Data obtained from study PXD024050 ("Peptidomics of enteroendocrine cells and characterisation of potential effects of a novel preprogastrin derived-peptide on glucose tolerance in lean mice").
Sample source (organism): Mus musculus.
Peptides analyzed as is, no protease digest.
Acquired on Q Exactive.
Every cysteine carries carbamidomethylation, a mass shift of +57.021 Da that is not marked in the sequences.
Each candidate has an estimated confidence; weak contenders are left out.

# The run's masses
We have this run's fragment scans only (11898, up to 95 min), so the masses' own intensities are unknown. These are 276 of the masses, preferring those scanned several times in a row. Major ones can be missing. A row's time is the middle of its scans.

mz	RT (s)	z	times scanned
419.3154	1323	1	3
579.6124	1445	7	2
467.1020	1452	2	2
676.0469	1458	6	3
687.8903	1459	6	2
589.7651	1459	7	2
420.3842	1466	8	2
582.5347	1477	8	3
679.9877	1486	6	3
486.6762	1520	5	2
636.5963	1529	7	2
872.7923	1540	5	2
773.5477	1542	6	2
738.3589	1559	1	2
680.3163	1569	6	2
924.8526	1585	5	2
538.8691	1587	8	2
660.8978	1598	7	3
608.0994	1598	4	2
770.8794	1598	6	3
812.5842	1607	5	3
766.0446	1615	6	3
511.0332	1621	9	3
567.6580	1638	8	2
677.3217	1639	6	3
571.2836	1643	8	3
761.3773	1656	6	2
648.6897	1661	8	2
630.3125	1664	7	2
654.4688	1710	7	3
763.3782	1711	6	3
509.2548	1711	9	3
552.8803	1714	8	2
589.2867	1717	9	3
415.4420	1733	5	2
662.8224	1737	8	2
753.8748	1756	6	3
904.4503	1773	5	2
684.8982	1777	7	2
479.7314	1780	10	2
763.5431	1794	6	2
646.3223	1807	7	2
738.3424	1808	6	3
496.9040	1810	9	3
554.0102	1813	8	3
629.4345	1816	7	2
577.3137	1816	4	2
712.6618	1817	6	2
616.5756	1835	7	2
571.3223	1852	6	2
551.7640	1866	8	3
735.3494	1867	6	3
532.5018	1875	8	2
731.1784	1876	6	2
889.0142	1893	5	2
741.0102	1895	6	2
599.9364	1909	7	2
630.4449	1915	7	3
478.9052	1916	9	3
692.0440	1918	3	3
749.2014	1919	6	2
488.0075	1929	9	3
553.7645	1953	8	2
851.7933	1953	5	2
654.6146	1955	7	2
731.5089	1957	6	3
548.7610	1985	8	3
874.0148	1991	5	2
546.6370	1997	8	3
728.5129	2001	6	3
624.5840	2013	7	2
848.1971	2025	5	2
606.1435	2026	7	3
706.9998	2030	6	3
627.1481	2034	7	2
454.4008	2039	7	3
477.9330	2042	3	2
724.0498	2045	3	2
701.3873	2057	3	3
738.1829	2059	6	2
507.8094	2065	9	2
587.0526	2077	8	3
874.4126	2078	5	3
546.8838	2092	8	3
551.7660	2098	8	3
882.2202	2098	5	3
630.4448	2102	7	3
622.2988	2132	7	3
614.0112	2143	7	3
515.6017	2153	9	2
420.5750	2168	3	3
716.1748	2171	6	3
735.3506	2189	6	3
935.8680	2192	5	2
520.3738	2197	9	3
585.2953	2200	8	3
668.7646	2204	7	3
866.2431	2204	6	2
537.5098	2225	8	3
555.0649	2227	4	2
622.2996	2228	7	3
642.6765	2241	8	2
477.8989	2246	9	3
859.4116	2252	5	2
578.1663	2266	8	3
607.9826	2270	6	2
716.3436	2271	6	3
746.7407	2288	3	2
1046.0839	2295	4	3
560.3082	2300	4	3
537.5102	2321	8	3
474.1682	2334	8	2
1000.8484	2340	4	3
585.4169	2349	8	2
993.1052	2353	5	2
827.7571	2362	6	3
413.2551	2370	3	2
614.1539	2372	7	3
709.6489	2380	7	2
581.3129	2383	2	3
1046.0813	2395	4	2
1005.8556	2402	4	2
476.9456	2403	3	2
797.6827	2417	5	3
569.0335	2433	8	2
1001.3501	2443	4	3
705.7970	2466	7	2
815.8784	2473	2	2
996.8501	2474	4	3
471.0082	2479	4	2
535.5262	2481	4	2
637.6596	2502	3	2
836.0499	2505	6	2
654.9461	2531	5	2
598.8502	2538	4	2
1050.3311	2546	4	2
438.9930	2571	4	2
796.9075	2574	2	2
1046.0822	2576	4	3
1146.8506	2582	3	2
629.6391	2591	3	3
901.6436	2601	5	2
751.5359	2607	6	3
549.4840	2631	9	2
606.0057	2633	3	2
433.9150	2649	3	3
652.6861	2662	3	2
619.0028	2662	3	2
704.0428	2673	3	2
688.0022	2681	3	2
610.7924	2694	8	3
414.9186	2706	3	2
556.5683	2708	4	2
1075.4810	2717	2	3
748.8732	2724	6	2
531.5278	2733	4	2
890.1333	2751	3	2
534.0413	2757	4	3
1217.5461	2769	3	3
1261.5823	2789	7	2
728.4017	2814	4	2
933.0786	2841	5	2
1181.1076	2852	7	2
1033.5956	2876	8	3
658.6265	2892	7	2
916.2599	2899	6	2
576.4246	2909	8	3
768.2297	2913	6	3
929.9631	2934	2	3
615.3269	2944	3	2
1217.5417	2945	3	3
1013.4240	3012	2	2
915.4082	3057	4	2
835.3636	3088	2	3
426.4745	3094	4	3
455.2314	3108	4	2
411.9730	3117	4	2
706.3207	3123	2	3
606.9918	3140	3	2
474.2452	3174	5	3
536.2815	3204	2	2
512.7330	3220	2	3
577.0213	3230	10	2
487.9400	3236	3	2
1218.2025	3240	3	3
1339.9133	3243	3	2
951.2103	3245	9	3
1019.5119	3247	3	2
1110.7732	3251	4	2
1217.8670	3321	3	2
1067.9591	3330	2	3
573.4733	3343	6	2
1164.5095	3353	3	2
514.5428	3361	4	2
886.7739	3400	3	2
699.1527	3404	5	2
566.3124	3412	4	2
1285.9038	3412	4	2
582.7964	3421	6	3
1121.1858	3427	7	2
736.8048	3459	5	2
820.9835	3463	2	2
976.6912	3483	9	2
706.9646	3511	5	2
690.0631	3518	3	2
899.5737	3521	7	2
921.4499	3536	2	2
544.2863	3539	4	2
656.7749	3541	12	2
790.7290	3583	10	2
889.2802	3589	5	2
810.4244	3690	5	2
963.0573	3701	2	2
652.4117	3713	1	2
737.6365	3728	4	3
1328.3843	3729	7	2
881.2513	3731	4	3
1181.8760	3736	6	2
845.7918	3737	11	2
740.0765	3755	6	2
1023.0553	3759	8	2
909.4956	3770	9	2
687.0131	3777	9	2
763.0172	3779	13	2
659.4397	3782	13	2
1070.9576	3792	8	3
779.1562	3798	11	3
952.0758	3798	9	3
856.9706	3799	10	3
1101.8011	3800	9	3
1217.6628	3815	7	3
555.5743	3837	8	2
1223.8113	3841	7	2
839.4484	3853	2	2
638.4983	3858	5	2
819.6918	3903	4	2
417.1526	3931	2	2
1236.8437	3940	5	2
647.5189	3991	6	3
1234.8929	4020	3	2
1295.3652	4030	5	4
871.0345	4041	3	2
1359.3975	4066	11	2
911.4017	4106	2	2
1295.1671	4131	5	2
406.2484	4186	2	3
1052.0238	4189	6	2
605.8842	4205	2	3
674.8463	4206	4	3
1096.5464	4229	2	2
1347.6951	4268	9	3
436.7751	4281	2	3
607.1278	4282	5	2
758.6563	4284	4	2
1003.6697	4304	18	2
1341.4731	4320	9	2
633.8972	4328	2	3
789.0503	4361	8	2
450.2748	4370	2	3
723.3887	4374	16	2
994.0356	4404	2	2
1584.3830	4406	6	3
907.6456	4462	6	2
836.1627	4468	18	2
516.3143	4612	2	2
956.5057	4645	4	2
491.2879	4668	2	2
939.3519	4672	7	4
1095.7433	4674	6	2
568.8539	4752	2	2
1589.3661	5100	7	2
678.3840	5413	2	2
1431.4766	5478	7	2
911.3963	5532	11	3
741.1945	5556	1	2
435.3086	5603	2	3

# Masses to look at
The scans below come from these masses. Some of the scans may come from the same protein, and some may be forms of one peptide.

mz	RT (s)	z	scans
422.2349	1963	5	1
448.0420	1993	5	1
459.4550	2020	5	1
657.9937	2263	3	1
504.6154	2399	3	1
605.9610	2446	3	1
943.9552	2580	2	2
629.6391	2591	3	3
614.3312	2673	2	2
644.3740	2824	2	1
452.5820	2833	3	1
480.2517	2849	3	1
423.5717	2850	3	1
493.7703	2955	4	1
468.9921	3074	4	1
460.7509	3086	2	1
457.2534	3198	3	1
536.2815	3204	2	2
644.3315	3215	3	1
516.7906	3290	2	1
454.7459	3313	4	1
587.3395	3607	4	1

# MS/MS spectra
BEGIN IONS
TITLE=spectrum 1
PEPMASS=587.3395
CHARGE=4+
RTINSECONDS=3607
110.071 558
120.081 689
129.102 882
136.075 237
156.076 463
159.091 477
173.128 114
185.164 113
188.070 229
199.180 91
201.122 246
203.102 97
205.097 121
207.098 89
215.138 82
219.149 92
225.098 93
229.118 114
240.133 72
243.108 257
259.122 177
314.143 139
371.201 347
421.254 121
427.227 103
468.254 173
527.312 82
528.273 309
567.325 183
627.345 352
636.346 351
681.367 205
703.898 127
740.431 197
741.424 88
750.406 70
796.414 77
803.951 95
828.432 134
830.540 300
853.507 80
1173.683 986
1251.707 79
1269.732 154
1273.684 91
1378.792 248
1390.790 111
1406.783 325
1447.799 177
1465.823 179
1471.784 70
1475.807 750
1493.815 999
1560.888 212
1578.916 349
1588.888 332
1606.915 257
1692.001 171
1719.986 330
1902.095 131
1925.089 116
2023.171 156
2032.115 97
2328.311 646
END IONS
What each peak is:
y1: 156.076
y2: 243.108
y3: 314.143
y4: 427.227
y5: 528.273
y6: 627.345
y7: 740.431
y8: 853.507
y13: 1390.790
b3: 371.201
b4: 468.254
b5: 567.325
b6: 681.367
b7: 828.432
b11: 1269.732
b12: 1406.783
b12^2+: 703.898
b13: 1493.815
b14: 1606.915
b14^2+: 803.951
b15: 1719.986
y2-H2O: 225.098
b2-NH3^2+: 120.081
b11-H2O: 1251.707
b13-H2O: 1475.807
b14-H2O: 1588.888
b17-H2O: 1902.095
a12: 1378.792
a13: 1465.823
int. LS-CO: 173.128
int. LS: 201.122
int. TL: 215.138
imm. H: 110.071
Rank 1: RVDPVNFKLLSHSLLVTLASH
Reliability: 0.99
Source protein: Hemoglobin subunit alpha (HBA, P01966, Bos taurus) (or a close relative), a common contaminant

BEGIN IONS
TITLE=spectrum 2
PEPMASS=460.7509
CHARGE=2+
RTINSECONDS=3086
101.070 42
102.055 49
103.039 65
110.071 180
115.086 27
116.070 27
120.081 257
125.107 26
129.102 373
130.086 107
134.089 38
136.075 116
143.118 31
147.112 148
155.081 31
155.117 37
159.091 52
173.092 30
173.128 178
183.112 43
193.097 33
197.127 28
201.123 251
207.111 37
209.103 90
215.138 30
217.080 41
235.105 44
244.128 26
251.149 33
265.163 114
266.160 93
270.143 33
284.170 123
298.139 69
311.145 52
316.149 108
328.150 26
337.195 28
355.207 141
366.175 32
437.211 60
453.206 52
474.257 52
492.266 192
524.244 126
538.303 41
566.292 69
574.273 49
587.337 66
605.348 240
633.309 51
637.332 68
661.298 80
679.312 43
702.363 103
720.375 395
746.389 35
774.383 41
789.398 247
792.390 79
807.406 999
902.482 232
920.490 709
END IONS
What each peak is:
y1: 147.112
y2: 284.170
y3: 355.207
y4: 492.266
y5: 605.348
y6: 720.375
y7: 807.406
b2: 201.123
b3: 316.149
b5: 566.292
b6: 637.332
b7: 774.383
y1-H2O: 129.102
y1-NH3: 130.086
y2-H2O: 266.160
y3-H2O: 337.195
y4-H2O: 474.257
y6-H2O: 702.363
y7-H2O: 789.398
b2-H2O: 183.112
b3-H2O: 298.139
a2: 173.128
a7: 746.389
parent: 920.490
int. HA: 209.103
int. LH: 251.149
int. DLH: 366.175
int. DLHA: 437.211
int. SDLH: 453.206
imm. H: 110.071
Rank 1: LSDLHAHK
Reliability: 0.99
Source protein: Hemoglobin subunit alpha (HBA, P01966, Bos taurus) (or a close relative), a common contaminant

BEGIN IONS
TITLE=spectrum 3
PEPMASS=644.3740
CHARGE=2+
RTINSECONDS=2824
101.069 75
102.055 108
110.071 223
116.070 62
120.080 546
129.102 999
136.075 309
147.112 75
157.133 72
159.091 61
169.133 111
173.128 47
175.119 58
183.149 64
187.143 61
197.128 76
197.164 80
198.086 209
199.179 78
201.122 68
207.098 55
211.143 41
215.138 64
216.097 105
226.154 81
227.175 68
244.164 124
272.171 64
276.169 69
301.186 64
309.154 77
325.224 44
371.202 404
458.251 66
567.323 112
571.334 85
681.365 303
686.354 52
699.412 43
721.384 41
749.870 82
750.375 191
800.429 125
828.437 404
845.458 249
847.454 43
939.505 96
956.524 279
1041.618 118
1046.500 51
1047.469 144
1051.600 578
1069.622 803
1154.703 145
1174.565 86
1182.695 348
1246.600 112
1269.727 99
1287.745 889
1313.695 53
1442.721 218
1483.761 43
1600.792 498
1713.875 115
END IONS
Compared with scan 1, the neutral mass is about 1058.60 Da lighter. The peaks in common include scan 1's b3, b5, b6 and b7.
What each peak is:
b3: 371.202
b5: 567.323
b6: 681.365
b7: 828.437
b8: 956.524
b9: 1069.622
b10: 1182.695
y2-H2O: 201.122
b8-NH3: 939.505
b9-H2O: 1051.600
a9: 1041.618
a10: 1154.703
parent: 1287.745
int. PVNFKL: 699.412
imm. F: 120.080
Rank 1: RVDPVNFKLLS
Reliability: 0.95
Source protein: Hemoglobin subunit alpha (HBA, P01966, Bos taurus) (or a close relative), a common contaminant

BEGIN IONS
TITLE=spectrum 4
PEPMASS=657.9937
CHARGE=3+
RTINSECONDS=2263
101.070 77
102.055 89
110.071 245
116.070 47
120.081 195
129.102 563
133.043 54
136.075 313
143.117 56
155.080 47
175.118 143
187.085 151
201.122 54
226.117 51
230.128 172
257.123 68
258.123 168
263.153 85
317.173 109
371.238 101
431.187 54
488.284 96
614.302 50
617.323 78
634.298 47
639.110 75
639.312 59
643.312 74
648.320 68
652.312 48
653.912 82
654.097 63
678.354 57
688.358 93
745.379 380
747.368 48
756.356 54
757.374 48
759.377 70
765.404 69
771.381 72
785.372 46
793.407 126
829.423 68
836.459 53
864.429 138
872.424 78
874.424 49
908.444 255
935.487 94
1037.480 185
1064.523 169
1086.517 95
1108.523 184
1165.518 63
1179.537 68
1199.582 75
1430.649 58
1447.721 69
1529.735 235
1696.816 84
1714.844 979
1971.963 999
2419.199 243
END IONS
What each peak is:
y1: 175.118
y4: 488.284
y5: 617.323
y6: 688.358
y7: 745.379
y8: 908.444
y9: 1037.480
y10: 1108.523
y14: 1430.649
y15: 1529.735
y16^2+: 829.423
y17: 1714.844
b2: 258.123
b8: 793.407
b10: 935.487
b11: 1064.523
b12^2+: 614.302
y15-H2O^2+: 756.356
y17-H2O: 1696.816
b13-NH3^2+: 634.298
a2: 230.128
parent-NH3^3+: 652.312
parent: 1971.963
imm. E: 102.055
imm. H: 110.071
imm. Y: 136.075
Rank 1: AWGKVGGHAAEYGAEALER
Reliability: 0.99
Source protein: Hemoglobin subunit alpha (HBA, P01966, Bos taurus) (or a close relative), a common contaminant

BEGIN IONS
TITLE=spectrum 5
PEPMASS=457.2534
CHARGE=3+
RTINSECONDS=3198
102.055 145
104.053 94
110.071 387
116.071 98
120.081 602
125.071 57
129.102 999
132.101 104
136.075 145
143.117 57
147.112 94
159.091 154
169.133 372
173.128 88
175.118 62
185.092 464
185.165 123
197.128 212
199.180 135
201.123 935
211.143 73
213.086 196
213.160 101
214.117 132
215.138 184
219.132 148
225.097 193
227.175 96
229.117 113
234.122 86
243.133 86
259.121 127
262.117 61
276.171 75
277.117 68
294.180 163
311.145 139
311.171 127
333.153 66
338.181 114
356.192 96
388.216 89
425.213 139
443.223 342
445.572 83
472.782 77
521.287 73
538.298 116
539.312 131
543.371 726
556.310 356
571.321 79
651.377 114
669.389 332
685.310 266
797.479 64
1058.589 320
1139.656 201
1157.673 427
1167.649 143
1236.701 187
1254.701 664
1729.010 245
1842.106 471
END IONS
What each peak is:
y1: 132.101
y2: 219.132
y3: 356.192
y4: 443.223
y5: 556.310
y6: 669.389
y7: 797.479
y8^2+: 472.782
y9: 1058.589
y10: 1157.673
y11: 1254.701
b2: 213.086
y2-H2O: 201.123
y3-H2O: 338.181
y4-H2O: 425.213
y5-H2O: 538.298
y6-H2O: 651.377
y9-NH3^2+: 521.287
y10-H2O: 1139.656
y11-H2O: 1236.701
a2: 185.092
int. PV-CO: 169.133
int. PV: 197.128
int. LL-CO: 199.180
int. VN: 214.117
int. SH: 225.097
int. LL: 227.175
int. NF-CO: 234.122
int. NF: 262.117
int. FK: 276.171
int. PVN: 311.171
imm. H: 110.071
imm. F: 120.081
Rank 1: DPVNFKLLSHSL
Reliability: 0.99
Source protein: Hemoglobin subunit alpha (HBA, P01966, Bos taurus) (or a close relative), a common contaminant

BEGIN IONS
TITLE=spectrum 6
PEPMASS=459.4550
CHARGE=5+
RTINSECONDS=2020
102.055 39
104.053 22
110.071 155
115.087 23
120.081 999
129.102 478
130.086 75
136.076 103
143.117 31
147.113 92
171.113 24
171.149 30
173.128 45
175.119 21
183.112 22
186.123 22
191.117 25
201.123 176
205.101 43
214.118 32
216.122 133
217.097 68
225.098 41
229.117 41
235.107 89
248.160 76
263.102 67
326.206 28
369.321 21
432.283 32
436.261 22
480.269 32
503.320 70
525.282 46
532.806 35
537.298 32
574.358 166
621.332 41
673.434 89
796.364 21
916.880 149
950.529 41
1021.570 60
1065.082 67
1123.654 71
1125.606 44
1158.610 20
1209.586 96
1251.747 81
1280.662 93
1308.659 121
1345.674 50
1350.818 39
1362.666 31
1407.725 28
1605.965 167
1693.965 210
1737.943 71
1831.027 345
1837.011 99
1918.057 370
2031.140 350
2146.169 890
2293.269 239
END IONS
What each peak is:
y1: 147.113
y2: 248.160
y4: 432.283
y5: 503.320
y6: 574.358
y12: 1123.654
y13: 1251.747
y14: 1350.818
y18: 1693.965
y19: 1831.027
y20: 1918.057
y21: 2031.140
y22: 2146.169
b2: 263.102
b19^3+: 621.332
y1-H2O: 129.102
y1-NH3: 130.086
y20-H2O^2+: 950.529
a2: 235.107
int. VA-CO: 143.117
int. VA: 171.113
int. LS-CO: 173.128
int. LS-H2O: 183.112
int. KG: 186.123
int. LS: 201.123
int. AAA: 214.118
int. SH: 225.098
int. DL: 229.117
imm. H: 110.071
imm. F: 120.081
Rank 1: FDLSHGSAQVKGHGAKVAAALTK
Reliability: 0.99
Source protein: Hemoglobin subunit alpha (HBA, P01966, Bos taurus) (or a close relative), a common contaminant

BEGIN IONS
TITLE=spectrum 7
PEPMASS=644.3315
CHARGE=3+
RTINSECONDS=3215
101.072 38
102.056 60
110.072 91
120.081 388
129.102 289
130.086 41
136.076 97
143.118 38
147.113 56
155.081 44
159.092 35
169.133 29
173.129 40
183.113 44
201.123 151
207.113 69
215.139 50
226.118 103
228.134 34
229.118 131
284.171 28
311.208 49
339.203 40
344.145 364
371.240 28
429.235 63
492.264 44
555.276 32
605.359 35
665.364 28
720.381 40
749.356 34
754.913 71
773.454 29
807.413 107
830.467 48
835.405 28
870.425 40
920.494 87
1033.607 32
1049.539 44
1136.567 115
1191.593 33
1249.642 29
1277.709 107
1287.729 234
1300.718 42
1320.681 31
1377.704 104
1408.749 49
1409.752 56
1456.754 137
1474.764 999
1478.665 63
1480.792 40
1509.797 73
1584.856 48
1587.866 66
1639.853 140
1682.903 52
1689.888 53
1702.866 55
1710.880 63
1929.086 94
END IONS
Against scan 2, this peptide measures about 1010.49 Da heavier. Shared peaks include that scan's y1, y2, y4, y5, y6 and y7.
What each peak is:
y1: 147.113
y2: 284.171
y4: 492.264
y5: 605.359
y6: 720.381
y7: 807.413
y8: 920.494
y9: 1049.539
y10: 1136.567
y11: 1249.642
y12: 1320.681
y13: 1377.704
y14: 1474.764
y15: 1587.866
y16: 1702.866
b2: 229.118
b3: 344.145
y1-H2O: 129.102
y1-NH3: 130.086
y14-H2O: 1456.754
a2: 201.123
int. PG: 155.081
int. PGA: 226.118
int. LPGA: 339.203
int. LSDL: 429.235
int. PGALSE: 555.276
imm. E: 102.056
imm. H: 110.072
Rank 1: LDDLPGALSELSDLHAHK
Reliability: 0.99
Source protein: Hemoglobin subunit alpha (HBA, P01966, Bos taurus) (or a close relative), a common contaminant

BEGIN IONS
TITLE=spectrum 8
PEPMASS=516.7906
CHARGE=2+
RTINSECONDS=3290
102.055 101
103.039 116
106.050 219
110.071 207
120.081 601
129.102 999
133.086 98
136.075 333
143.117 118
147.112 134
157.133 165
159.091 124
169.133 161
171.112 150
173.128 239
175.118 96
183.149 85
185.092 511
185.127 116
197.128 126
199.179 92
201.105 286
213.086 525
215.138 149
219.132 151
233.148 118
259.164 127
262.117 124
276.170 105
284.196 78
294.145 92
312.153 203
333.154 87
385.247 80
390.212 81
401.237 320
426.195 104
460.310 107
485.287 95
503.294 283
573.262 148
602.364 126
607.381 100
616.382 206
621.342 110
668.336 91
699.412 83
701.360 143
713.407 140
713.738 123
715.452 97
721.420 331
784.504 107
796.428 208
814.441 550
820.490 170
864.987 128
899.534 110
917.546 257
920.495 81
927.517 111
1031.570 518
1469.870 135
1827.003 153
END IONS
Against scan 3, this peptide measures about 255.17 Da lighter. Moved by the same mass: that scan's b5 to 312.153 (b3 here), b6 to 426.195 (b4 here), b7 to 573.262 (b5 here), b8 to 701.360 (b6 here), b9 to 814.441 (b7 here).
What each peak is:
y1: 106.050
y2: 219.132
y4: 460.310
y5: 607.381
y6: 721.420
y7: 820.490
y8: 917.546
b2: 213.086
b3: 312.153
b4: 426.195
b5: 573.262
b6: 701.360
b7: 814.441
b8: 927.517
y8-H2O: 899.534
b3-H2O: 294.145
b7-H2O: 796.428
a2: 185.092
int. NFK: 390.212
int. NFKL: 503.294
int. PVNFKL: 699.412
imm. F: 120.081
Rank 1: DPVNFKLLS
Reliability: 0.99
Source protein: Hemoglobin subunit alpha (HBA, P01966, Bos taurus) (or a close relative), a common contaminant

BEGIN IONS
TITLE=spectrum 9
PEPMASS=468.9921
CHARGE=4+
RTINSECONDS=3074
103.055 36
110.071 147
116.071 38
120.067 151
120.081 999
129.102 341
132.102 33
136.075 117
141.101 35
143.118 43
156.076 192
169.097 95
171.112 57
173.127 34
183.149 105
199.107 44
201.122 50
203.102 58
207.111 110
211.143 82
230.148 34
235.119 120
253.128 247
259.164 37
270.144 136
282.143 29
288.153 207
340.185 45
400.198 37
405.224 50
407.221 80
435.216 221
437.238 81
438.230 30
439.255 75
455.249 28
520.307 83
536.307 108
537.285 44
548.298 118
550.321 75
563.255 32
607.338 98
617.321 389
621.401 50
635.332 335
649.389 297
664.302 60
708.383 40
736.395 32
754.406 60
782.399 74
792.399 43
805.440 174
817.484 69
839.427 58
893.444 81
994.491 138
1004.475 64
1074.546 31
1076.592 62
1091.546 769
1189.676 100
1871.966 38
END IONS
What each peak is:
y1: 156.076
y2: 253.128
y3: 400.198
y4: 563.255
y5: 664.302
y6: 792.399
y7: 893.444
y8: 994.491
y9: 1091.546
b3: 435.216
b4: 548.298
b5: 635.332
b6: 782.399
y2-H2O: 235.119
b5-H2O: 617.321
a3: 407.221
a4: 520.307
a5: 607.338
a6: 754.406
int. PT-CO: 171.112
int. LS-CO: 173.127
int. PT: 199.107
int. LS: 201.122
int. TT: 203.102
int. TK: 230.148
imm. H: 110.071
imm. F: 120.081
imm. Y: 136.075
Rank 1: RMFLSFPTTKTYFPH
Reliability: 0.99
Source protein: Hemoglobin subunit alpha (HBA, P01966, Bos taurus) (or a close relative), a common contaminant

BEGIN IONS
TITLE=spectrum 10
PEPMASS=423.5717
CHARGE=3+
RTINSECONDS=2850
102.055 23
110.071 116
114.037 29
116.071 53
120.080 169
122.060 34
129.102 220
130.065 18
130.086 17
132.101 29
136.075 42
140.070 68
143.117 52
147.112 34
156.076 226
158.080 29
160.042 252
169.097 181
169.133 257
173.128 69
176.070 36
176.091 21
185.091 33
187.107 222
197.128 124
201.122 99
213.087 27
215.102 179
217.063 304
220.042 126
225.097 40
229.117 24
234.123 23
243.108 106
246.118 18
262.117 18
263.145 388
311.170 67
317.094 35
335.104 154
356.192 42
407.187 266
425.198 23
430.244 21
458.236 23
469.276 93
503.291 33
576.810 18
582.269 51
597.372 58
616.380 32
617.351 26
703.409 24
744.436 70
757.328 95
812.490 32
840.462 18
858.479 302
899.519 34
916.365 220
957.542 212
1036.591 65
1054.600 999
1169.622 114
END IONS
What each peak is:
y1: 156.076
y2: 243.108
y2^2+: 122.060
y3: 356.192
y4: 469.276
y5: 597.372
y6: 744.436
y7: 858.479
y8: 957.542
y9: 1054.600
y10: 1169.622
b2: 215.102
y2-H2O: 225.097
y7-H2O: 840.462
y9-H2O: 1036.591
y10-NH3^2+: 576.810
a2: 187.107
int. PV-CO: 169.133
int. LS-CO: 173.128
int. DP-CO: 185.091
int. PV: 197.128
int. LS: 201.122
int. DP: 213.087
int. NF-CO: 234.123
int. NF: 262.117
int. PVN: 311.170
int. PVNF: 458.236
imm. H: 110.071
imm. F: 120.080
Rank 1: VDPVNFKLLSH
Reliability: 0.99
Source protein: Hemoglobin subunit alpha (HBA, P01966, Bos taurus) (or a close relative), a common contaminant

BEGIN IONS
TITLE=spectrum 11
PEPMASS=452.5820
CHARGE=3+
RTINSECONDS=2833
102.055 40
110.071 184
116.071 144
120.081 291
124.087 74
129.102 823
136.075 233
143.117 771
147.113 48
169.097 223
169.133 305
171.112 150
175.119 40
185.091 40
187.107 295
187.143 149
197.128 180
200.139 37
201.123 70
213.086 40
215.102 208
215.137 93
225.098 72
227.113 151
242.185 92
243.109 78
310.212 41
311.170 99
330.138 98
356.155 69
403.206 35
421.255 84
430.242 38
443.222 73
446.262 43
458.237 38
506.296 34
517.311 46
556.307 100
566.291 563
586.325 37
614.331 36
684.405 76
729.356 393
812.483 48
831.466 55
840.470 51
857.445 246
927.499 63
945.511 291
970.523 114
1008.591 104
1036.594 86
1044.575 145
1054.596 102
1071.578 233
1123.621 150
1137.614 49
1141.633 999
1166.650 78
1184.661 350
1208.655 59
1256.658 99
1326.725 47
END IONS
Compared with scan 10, the neutral mass is about 87.03 Da heavier. The peaks in common include scan 10's b2. Shifted by that mass: that scan's y1 to 243.109 (y2 here), y2 to 330.138 (y3 here), y3 to 443.222 (y4 here), y4 to 556.307 (y5 here), y5 to 684.405 (y6 here).
What each peak is:
y2: 243.109
y3: 330.138
y4: 443.222
y5: 556.307
y6: 684.405
y7: 831.466
y8: 945.511
y9: 1044.575
y10: 1141.633
y11: 1256.658
b2: 215.102
y2-H2O: 225.098
y8-H2O: 927.499
y10-H2O: 1123.621
b9-H2O: 1008.591
a2: 187.107
int. PVN: 311.170
int. PVNF: 458.237
imm. H: 110.071
imm. F: 120.081
Rank 1: VDPVNFKLLSHS
Reliability: 0.99
Source protein: Hemoglobin subunit alpha (HBA, P01966, Bos taurus) (or a close relative), a common contaminant

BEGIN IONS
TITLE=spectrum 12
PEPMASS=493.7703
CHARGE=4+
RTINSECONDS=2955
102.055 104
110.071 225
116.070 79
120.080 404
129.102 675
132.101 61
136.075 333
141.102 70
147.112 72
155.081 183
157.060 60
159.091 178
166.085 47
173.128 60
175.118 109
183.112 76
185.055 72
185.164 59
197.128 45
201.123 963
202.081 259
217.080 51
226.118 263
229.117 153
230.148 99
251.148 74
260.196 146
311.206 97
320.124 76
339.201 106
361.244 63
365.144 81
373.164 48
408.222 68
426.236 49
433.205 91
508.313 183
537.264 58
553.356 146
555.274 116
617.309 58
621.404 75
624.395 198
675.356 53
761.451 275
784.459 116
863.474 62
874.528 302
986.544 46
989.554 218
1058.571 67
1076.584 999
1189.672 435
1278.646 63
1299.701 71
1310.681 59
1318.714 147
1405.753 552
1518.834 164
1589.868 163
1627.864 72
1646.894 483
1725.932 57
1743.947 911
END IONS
What each peak is:
y1: 175.118
y4: 553.356
y5: 624.395
y6: 761.451
y7: 874.528
y8: 989.554
y9: 1076.584
y10: 1189.672
y11: 1318.714
y12: 1405.753
y13: 1518.834
y14: 1589.868
y15: 1646.894
y16: 1743.947
b2: 229.117
y9-H2O: 1058.571
y16-H2O: 1725.932
y16-H2O^2+: 863.474
a2: 201.123
int. PG: 155.081
int. SE: 217.080
int. PGA: 226.118
int. LH: 251.148
int. LPGA: 339.201
int. PGALS: 426.236
int. PGALSE: 555.274
imm. E: 102.055
imm. H: 110.071
Rank 1: DLPGALSELSDLHAHKLR
Reliability: 0.99
Source protein: Hemoglobin subunit alpha (HBA, P01966, Bos taurus) (or a close relative), a common contaminant

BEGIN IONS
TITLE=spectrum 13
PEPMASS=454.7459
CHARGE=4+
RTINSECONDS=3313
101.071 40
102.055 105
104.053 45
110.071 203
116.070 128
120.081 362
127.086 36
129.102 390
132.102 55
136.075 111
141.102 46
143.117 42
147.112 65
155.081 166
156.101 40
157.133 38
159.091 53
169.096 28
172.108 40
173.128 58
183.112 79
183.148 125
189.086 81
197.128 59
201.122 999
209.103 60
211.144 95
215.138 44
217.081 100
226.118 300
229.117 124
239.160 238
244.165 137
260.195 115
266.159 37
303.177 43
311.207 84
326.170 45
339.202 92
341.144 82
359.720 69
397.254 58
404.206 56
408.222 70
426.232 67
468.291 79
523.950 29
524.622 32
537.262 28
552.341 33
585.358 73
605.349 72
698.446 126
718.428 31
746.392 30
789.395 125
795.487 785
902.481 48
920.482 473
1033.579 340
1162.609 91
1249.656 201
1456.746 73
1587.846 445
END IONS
Compared with scan 12, this peptide measures about 156.10 Da lighter. Shared peaks include that scan's b2. Moved by the same mass: scan 12's y4 to 397.254 (y3 here), y5 to 468.291 (y4 here), y6 to 605.349 (y5 here), y7 to 718.428 (y6 here), y9 to 920.482 (y8 here).
What each peak is:
y1: 132.102
y2: 260.195
y3: 397.254
y4: 468.291
y5: 605.349
y5^2+: 303.177
y6: 718.428
y6^2+: 359.720
y8: 920.482
y9: 1033.579
y10: 1162.609
y11: 1249.656
y15: 1587.846
b2: 229.117
b3: 326.170
y7-H2O^2+: 408.222
y8-H2O: 902.481
a2: 201.122
int. PG-CO: 127.086
int. PG: 155.081
int. LP-CO: 183.148
int. SE-CO: 189.086
int. HA: 209.103
int. LP: 211.144
int. SE: 217.081
int. PGA: 226.118
int. HK: 266.159
int. LPGA: 339.202
int. PGALS: 426.232
imm. E: 102.055
imm. H: 110.071
Rank 1: DLPGALSELSDLHAHKL
Reliability: 0.99
Source protein: Hemoglobin subunit alpha (HBA, P01966, Bos taurus) (or a close relative), a common contaminant

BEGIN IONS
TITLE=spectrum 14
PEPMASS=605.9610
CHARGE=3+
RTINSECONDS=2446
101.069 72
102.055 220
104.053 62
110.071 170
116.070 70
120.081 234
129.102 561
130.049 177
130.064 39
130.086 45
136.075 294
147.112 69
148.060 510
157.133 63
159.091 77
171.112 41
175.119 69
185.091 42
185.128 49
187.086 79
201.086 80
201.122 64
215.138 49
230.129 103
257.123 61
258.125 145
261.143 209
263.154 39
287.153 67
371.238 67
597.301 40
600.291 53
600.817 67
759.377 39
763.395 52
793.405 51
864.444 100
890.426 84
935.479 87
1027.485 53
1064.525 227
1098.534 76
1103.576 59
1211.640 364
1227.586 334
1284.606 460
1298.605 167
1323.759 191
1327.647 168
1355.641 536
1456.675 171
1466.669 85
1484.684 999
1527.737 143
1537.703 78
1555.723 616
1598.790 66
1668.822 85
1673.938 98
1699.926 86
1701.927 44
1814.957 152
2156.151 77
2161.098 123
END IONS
Compared with scan 4, the neutral mass is about 156.10 Da lighter. The peaks in common include that scan's b2, b8, b10 and b11.
What each peak is:
y1: 148.060
y2: 261.143
b2: 258.125
b8: 793.405
b9: 864.444
b10: 935.479
b11: 1064.525
b12: 1227.586
b13: 1284.606
b14: 1355.641
b15: 1484.684
b16: 1555.723
y1-H2O: 130.049
b15-H2O: 1466.669
b16-H2O: 1537.703
a2: 230.129
a14: 1327.647
int. AL-CO: 157.133
int. AL: 185.128
int. AE: 201.086
imm. E: 102.055
imm. H: 110.071
imm. Y: 136.075
imm. W: 159.091
Rank 1: AWGKVGGHAAEYGAEALE
Reliability: 0.90
Runners-up: AWGKIGGHGAEYGAEALE (0.05)
Another sequence also explains some of the peaks.
Source protein: Hemoglobin subunit alpha (HBA, P01966, Bos taurus) (or a close relative), a common contaminant

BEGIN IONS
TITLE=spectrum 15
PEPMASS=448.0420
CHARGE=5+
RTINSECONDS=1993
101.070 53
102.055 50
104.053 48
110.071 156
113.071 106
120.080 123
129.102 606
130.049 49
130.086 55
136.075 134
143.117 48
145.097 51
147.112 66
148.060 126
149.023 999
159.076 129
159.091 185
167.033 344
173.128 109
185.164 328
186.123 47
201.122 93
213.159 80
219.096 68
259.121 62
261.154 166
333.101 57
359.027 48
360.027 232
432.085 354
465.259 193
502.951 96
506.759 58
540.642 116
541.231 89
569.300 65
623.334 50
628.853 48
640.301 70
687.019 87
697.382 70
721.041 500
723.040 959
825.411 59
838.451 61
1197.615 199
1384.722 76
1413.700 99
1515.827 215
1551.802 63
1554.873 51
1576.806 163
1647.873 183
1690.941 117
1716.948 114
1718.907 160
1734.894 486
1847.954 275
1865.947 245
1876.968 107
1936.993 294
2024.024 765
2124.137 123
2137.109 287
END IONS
What each peak is:
y1: 148.060
y2: 219.096
y6: 541.231
y7: 640.301
y9: 825.411
y16: 1551.802
y19: 1865.947
y20: 1936.993
y21: 2024.024
y22: 2137.109
b2: 213.159
y1-H2O: 130.049
y19-H2O: 1847.954
b14-H2O^2+: 697.382
a2: 185.164
imm. E: 102.055
imm. H: 110.071
imm. W: 159.091
Rank 1: VLSAADKGNVKAAWGKVGGHAAE
Reliability: 0.90
Source protein: Hemoglobin subunit alpha (HBA, P01966, Bos taurus) (or a close relative), a common contaminant

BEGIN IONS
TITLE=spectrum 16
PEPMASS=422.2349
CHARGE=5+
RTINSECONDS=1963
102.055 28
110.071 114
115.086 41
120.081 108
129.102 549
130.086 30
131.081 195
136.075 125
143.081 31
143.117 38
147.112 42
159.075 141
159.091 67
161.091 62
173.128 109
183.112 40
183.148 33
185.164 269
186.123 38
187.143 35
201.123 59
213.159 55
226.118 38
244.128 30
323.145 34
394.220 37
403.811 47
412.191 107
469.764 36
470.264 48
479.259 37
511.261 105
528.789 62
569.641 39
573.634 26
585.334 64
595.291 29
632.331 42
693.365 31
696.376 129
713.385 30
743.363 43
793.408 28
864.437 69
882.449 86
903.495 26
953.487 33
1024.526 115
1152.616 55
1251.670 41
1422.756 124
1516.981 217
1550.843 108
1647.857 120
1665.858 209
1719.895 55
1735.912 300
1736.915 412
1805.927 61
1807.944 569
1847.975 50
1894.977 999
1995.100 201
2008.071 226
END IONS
Compared with scan 15, this peptide measures about 129.04 Da lighter. The peaks in common include that scan's b2. Shifted by that mass: scan 15's y6 to 412.191 (y5 here), y7 to 511.261 (y6 here), y9 to 696.376 (y8 here), y16 to 1422.756 (y15 here), y19 to 1736.915 (y18 here).
What each peak is:
y2: 161.091
y5: 412.191
y6: 511.261
y8: 696.376
y9: 882.449
y10: 953.487
y11: 1024.526
y12: 1152.616
y15: 1422.756
y16: 1550.843
y17: 1665.858
y18: 1736.915
y19: 1807.944
y20: 1894.977
y20^3+: 632.331
y21: 2008.071
b2: 213.159
y2-H2O: 143.081
y17-H2O: 1647.857
y18-NH3: 1719.895
a2: 185.164
int. SA-CO: 131.081
int. SA: 159.075
int. LS-CO: 173.128
int. LS-H2O: 183.112
int. KG: 186.123
int. LS: 201.123
int. DK: 244.128
int. GGHA: 323.145
imm. H: 110.071
imm. W: 159.091
Rank 1: VLSAADKGNVKAAWGKVGGHAA
Reliability: 0.99
Source protein: Hemoglobin subunit alpha (HBA, P01966, Bos taurus) (or a close relative), a common contaminant

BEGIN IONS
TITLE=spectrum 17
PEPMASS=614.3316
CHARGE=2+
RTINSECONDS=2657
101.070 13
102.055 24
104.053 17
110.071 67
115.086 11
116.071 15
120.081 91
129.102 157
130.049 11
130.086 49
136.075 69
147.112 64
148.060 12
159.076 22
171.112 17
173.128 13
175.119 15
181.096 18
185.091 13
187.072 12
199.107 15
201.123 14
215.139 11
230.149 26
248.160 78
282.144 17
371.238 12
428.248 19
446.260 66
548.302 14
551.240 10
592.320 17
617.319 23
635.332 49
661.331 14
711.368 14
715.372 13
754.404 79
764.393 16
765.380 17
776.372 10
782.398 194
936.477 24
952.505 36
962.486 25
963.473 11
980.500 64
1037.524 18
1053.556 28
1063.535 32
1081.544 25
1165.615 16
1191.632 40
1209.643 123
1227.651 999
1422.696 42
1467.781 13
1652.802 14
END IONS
Compared with scan 9, this peptide measures about 645.29 Da lighter. Shared peaks include scan 9's b4, b5 and b6. Shifted by that mass: scan 9's y6 to 147.112 (y1 here), y7 to 248.160 (y2 here), y9 to 446.260 (y4 here).
What each peak is:
y1: 147.112
y2: 248.160
y4: 446.260
b4: 548.302
b5: 635.332
b6: 782.398
b8: 980.500
b9: 1081.544
y1-H2O: 129.102
y1-NH3: 130.086
y2-H2O: 230.149
y4-H2O: 428.248
b5-H2O: 617.319
b6-H2O: 764.393
b6-NH3: 765.380
b8-H2O: 962.486
b8-NH3: 963.473
b9-H2O: 1063.535
a6: 754.404
a8: 952.505
a9: 1053.556
parent: 1227.651
imm. M: 104.053
imm. F: 120.081
Rank 1: RMFLSFPTTK
Reliability: 0.95
Source protein: Hemoglobin subunit alpha (HBA, P01966, Bos taurus) (or a close relative), a common contaminant

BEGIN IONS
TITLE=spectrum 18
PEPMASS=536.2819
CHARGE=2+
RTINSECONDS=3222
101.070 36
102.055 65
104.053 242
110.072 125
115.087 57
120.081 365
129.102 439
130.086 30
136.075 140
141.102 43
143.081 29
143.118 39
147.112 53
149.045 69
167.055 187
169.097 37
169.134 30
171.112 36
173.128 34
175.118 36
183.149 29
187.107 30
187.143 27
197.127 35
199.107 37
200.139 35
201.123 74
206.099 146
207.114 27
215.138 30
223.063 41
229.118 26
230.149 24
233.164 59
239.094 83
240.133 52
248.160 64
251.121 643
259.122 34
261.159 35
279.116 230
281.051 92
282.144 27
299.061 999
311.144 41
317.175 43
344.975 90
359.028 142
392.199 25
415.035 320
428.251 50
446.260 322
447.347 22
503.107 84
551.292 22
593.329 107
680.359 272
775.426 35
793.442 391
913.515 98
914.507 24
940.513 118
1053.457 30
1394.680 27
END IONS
Compared with scan 17, the neutral mass is about 156.10 Da lighter. Shared peaks include scan 17's y1, y2 and y4. Shifted by that mass: that scan's b4 to 392.199 (b3 here).
What each peak is:
y1: 147.112
y2: 248.160
y4: 446.260
y5: 593.329
y6: 680.359
y7: 793.442
y8: 940.513
b2: 279.116
b3: 392.199
y1-H2O: 129.102
y1-NH3: 130.086
y2-H2O: 230.149
y4-H2O: 428.251
y7-H2O: 775.426
a2: 251.121
int. PT-CO: 171.112
int. LS-CO: 173.128
int. PT: 199.107
int. LS: 201.123
int. FL-CO: 233.164
int. FL: 261.159
imm. M: 104.053
imm. F: 120.081
Rank 1: MFLSFPTTK
Reliability: 0.99
Source protein: Hemoglobin subunit alpha (HBA, P01966, Bos taurus) (or a close relative), a common contaminant

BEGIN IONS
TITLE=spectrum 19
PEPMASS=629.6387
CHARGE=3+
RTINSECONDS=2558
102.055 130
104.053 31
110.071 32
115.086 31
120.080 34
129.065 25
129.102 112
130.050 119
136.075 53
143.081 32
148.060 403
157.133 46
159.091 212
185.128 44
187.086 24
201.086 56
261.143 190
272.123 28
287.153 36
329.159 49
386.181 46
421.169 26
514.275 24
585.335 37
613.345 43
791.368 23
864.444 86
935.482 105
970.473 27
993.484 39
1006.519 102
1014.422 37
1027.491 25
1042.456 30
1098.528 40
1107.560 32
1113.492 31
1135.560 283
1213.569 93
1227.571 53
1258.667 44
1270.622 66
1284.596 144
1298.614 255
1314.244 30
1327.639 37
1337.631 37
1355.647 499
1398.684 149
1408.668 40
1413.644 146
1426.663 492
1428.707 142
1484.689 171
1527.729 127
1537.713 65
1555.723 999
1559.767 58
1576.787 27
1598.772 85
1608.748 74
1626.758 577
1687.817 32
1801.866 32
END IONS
Against scan 14, the neutral mass is about 71.03 Da heavier. The peaks in common include scan 14's y1 and y2. Moved by the same mass: scan 14's b2 to 329.159 (b3 here), b8 to 864.444 (b9 here), b9 to 935.482 (b10 here), b10 to 1006.519 (b11 here), b11 to 1135.560 (b12 here).
What each peak is:
y1: 148.060
y2: 261.143
b2: 143.081
b3: 329.159
b4: 386.181
b5: 514.275
b6: 613.345
b9: 864.444
b10: 935.482
b11: 1006.519
b12: 1135.560
b13: 1298.614
b14: 1355.647
b16: 1555.723
b17: 1626.758
y1-H2O: 130.050
y15-NH3: 1484.689
b14-H2O: 1337.631
b15-H2O: 1408.668
b16-H2O: 1537.713
b17-H2O: 1608.748
a2: 115.086
a12: 1107.560
a13: 1270.622
a16: 1527.729
a17: 1598.772
int. GA: 129.065
int. AL-CO: 157.133
int. AL: 185.128
int. AE: 201.086
int. AAE: 272.123
int. AEYG: 421.169
imm. E: 102.055
imm. H: 110.071
imm. Y: 136.075
imm. W: 159.091
Rank 1: AAWGKVGGHAAEYGAEALE
Reliability: 0.99
Source protein: Hemoglobin subunit alpha (HBA, P01966, Bos taurus) (or a close relative), a common contaminant

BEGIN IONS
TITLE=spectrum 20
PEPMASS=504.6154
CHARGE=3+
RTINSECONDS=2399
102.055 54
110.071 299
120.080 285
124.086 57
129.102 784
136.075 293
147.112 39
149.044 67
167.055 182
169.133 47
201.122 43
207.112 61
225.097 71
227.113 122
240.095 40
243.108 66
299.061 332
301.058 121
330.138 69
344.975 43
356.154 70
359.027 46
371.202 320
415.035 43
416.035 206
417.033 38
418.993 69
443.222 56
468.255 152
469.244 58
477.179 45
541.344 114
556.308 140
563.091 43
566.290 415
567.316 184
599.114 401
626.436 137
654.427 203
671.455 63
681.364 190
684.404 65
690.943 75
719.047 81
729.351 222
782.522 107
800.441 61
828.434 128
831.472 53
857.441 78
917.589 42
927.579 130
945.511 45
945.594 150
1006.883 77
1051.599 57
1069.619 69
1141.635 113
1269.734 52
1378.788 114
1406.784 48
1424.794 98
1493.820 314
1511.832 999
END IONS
Relative to scan 11, the neutral mass is about 156.10 Da heavier. The peaks in common include that scan's y2, y3, y4, y5, y6, y7, y8 and y10. Moved by the same mass: that scan's b2 to 371.202 (b3 here).
What each peak is:
y2: 243.108
y3: 330.138
y4: 443.222
y5: 556.308
y6: 684.404
y7: 831.472
y8: 945.511
y10: 1141.635
b3: 371.202
b4: 468.255
b5: 567.316
b6: 681.364
b7: 828.434
b9: 1069.619
b11: 1269.734
b12: 1406.784
y2-H2O: 225.097
b2-NH3^2+: 120.080
b9-H2O: 1051.599
a7: 800.441
a12: 1378.788
parent: 1511.832
imm. H: 110.071
Rank 1: RVDPVNFKLLSHS
Reliability: 0.99
Source protein: Hemoglobin subunit alpha (HBA, P01966, Bos taurus) (or a close relative), a common contaminant

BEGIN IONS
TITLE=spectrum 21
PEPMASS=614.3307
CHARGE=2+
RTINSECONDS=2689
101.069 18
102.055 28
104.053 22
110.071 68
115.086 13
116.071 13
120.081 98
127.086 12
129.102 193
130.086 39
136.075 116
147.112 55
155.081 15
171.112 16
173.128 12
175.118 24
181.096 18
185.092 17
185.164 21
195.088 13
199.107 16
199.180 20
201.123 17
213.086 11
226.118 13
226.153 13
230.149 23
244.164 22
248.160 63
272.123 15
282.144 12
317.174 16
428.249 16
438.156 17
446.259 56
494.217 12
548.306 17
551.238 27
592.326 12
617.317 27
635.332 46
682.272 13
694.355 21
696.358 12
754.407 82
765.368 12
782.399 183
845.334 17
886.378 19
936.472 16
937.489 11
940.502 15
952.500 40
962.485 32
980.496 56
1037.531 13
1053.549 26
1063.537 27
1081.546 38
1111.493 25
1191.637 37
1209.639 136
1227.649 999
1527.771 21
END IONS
The same precursor as scan 17. Shared peaks include scan 17's b5, b6, b8, b9, y1, y2 and y4.
What each peak is:
y1: 147.112
y2: 248.160
y4: 446.259
y8: 940.502
b5: 635.332
b6: 782.399
b8: 980.496
b9: 1081.546
y1-H2O: 129.102
y1-NH3: 130.086
y2-H2O: 230.149
y4-H2O: 428.249
y9-H2O: 1053.549
b5-H2O: 617.317
b6-NH3: 765.368
b8-H2O: 962.485
b9-H2O: 1063.537
a6: 754.407
a8: 952.500
parent: 1227.649
imm. M: 104.053
imm. F: 120.081
Rank 1: RMFLSFPTTK
Reliability: 0.99
Source protein: Hemoglobin subunit alpha (HBA, P01966, Bos taurus) (or a close relative), a common contaminant

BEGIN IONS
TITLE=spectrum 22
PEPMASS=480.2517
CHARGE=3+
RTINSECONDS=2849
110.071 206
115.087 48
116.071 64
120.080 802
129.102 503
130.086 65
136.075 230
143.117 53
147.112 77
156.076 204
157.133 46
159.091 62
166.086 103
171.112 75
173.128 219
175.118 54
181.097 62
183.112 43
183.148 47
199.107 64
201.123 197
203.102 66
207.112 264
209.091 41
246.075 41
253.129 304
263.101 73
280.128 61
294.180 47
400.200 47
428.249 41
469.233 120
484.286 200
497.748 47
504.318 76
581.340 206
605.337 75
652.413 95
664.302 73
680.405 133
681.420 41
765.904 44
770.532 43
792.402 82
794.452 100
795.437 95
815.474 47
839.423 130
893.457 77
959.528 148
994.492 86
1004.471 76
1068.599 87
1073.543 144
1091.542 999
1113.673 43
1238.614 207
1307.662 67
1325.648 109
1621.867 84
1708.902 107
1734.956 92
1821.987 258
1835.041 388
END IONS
Against scan 9, the neutral mass is about 434.21 Da lighter. Shared peaks include that scan's y1, y2, y3, y5, y6, y7, y8 and y9. Moved by the same mass: scan 9's b5 to 201.123 (b2 here).
What each peak is:
y1: 156.076
y2: 253.129
y3: 400.200
y5: 664.302
y6: 792.402
y7: 893.457
y8: 994.492
y8^2+: 497.748
y9: 1091.542
y10: 1238.614
y11: 1325.648
b2: 201.123
y9-H2O: 1073.543
b2-H2O: 183.112
a2: 173.128
int. PT-CO: 171.112
int. PT-H2O: 181.097
int. PT: 199.107
int. TT: 203.102
int. PTTK: 428.249
imm. H: 110.071
imm. F: 120.080
imm. Y: 136.075
Rank 1: LSFPTTKTYFPH
Reliability: 0.99
Source protein: Hemoglobin subunit alpha (HBA, P01966, Bos taurus) (or a close relative), a common contaminant

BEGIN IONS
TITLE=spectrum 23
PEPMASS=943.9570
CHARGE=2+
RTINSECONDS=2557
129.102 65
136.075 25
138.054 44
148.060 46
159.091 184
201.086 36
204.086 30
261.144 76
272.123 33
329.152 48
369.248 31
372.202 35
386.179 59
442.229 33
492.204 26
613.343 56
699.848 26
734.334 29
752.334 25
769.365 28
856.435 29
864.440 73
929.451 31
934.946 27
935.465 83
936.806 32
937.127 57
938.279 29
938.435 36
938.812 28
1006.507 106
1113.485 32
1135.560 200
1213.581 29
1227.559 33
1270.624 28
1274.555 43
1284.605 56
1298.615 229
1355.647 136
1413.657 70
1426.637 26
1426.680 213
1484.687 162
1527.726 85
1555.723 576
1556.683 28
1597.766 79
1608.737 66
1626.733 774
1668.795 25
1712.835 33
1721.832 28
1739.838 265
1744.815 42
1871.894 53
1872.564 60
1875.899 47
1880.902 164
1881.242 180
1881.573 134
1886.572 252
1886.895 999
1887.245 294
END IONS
The same neutral mass as scan 19, at another charge and at about the same time. Shared peaks include scan 19's b11, b12, b13, b14, b16, b17, y1 and y2.
What each peak is:
y1: 148.060
y2: 261.144
y7: 752.334
y13: 1274.555
y17: 1744.815
b4: 386.179
b6: 613.343
b9: 864.440
b10: 935.465
b11: 1006.507
b12: 1135.560
b13: 1298.615
b14: 1355.647
b15: 1426.680
b16: 1555.723
b17: 1626.733
b18: 1739.838
y7-H2O: 734.334
y15-NH3: 1484.687
b16-H2O^2+: 769.365
b17-H2O: 1608.737
b18-H2O: 1721.832
a13: 1270.624
a16: 1527.726
parent-H2O^2+: 934.946
parent: 1886.895
int. AAE: 272.123
int. WGK: 372.202
imm. Y: 136.075
imm. W: 159.091
Rank 1: AAWGKVGGHAAEYGAEALE
Reliability: 0.99
Source protein: Hemoglobin subunit alpha (HBA, P01966, Bos taurus) (or a close relative), a common contaminant

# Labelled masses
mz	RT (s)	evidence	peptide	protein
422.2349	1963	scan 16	VLSAADKGNVKAAWGKVGGHAA	HBA of Bos taurus (or a close relative), a contaminant
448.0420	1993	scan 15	VLSAADKGNVKAAWGKVGGHAAE	HBA of Bos taurus (or a close relative), a contaminant
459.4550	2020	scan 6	FDLSHGSAQVKGHGAKVAAALTK	HBA of Bos taurus (or a close relative), a contaminant
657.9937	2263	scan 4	AWGKVGGHAAEYGAEALER	HBA of Bos taurus (or a close relative), a contaminant
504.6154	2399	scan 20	RVDPVNFKLLSHS	HBA of Bos taurus (or a close relative), a contaminant
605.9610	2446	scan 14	AWGKVGGHAAEYGAEALE	HBA of Bos taurus (or a close relative), a contaminant
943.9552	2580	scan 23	AAWGKVGGHAAEYGAEALE	HBA of Bos taurus (or a close relative), a contaminant
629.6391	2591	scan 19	AAWGKVGGHAAEYGAEALE	HBA of Bos taurus (or a close relative), a contaminant
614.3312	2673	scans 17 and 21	RMFLSFPTTK	HBA of Bos taurus (or a close relative), a contaminant
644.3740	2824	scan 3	RVDPVNFKLLS	HBA of Bos taurus (or a close relative), a contaminant
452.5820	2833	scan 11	VDPVNFKLLSHS	HBA of Bos taurus (or a close relative), a contaminant
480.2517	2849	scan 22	LSFPTTKTYFPH	HBA of Bos taurus (or a close relative), a contaminant
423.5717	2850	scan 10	VDPVNFKLLSH	HBA of Bos taurus (or a close relative), a contaminant
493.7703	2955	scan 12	DLPGALSELSDLHAHKLR	HBA of Bos taurus (or a close relative), a contaminant
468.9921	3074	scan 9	RMFLSFPTTKTYFPH	HBA of Bos taurus (or a close relative), a contaminant
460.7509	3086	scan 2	LSDLHAHK	HBA of Bos taurus (or a close relative), a contaminant
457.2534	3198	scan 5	DPVNFKLLSHSL	HBA of Bos taurus (or a close relative), a contaminant
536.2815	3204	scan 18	MFLSFPTTK	HBA of Bos taurus (or a close relative), a contaminant
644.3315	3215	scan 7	LDDLPGALSELSDLHAHK	HBA of Bos taurus (or a close relative), a contaminant
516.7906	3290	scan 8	DPVNFKLLS	HBA of Bos taurus (or a close relative), a contaminant
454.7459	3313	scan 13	DLPGALSELSDLHAHKL	HBA of Bos taurus (or a close relative), a contaminant
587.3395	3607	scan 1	RVDPVNFKLLSHSLLVTLASH	HBA of Bos taurus (or a close relative), a contaminant

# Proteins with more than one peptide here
- Scans 1, 2, 3, 4, 5, 6, 7, 8, 9, 10, 11, 12, 13, 14, 15, 16, 17, 18, 19, 20, 21, 22 and 23: 21 peptides of Hemoglobin subunit alpha (HBA, P01966, Bos taurus), a common contaminant. These scans cover residues 2-69 and 74-113 of its 142 residues. 3 of the peptides could also come from a close relative.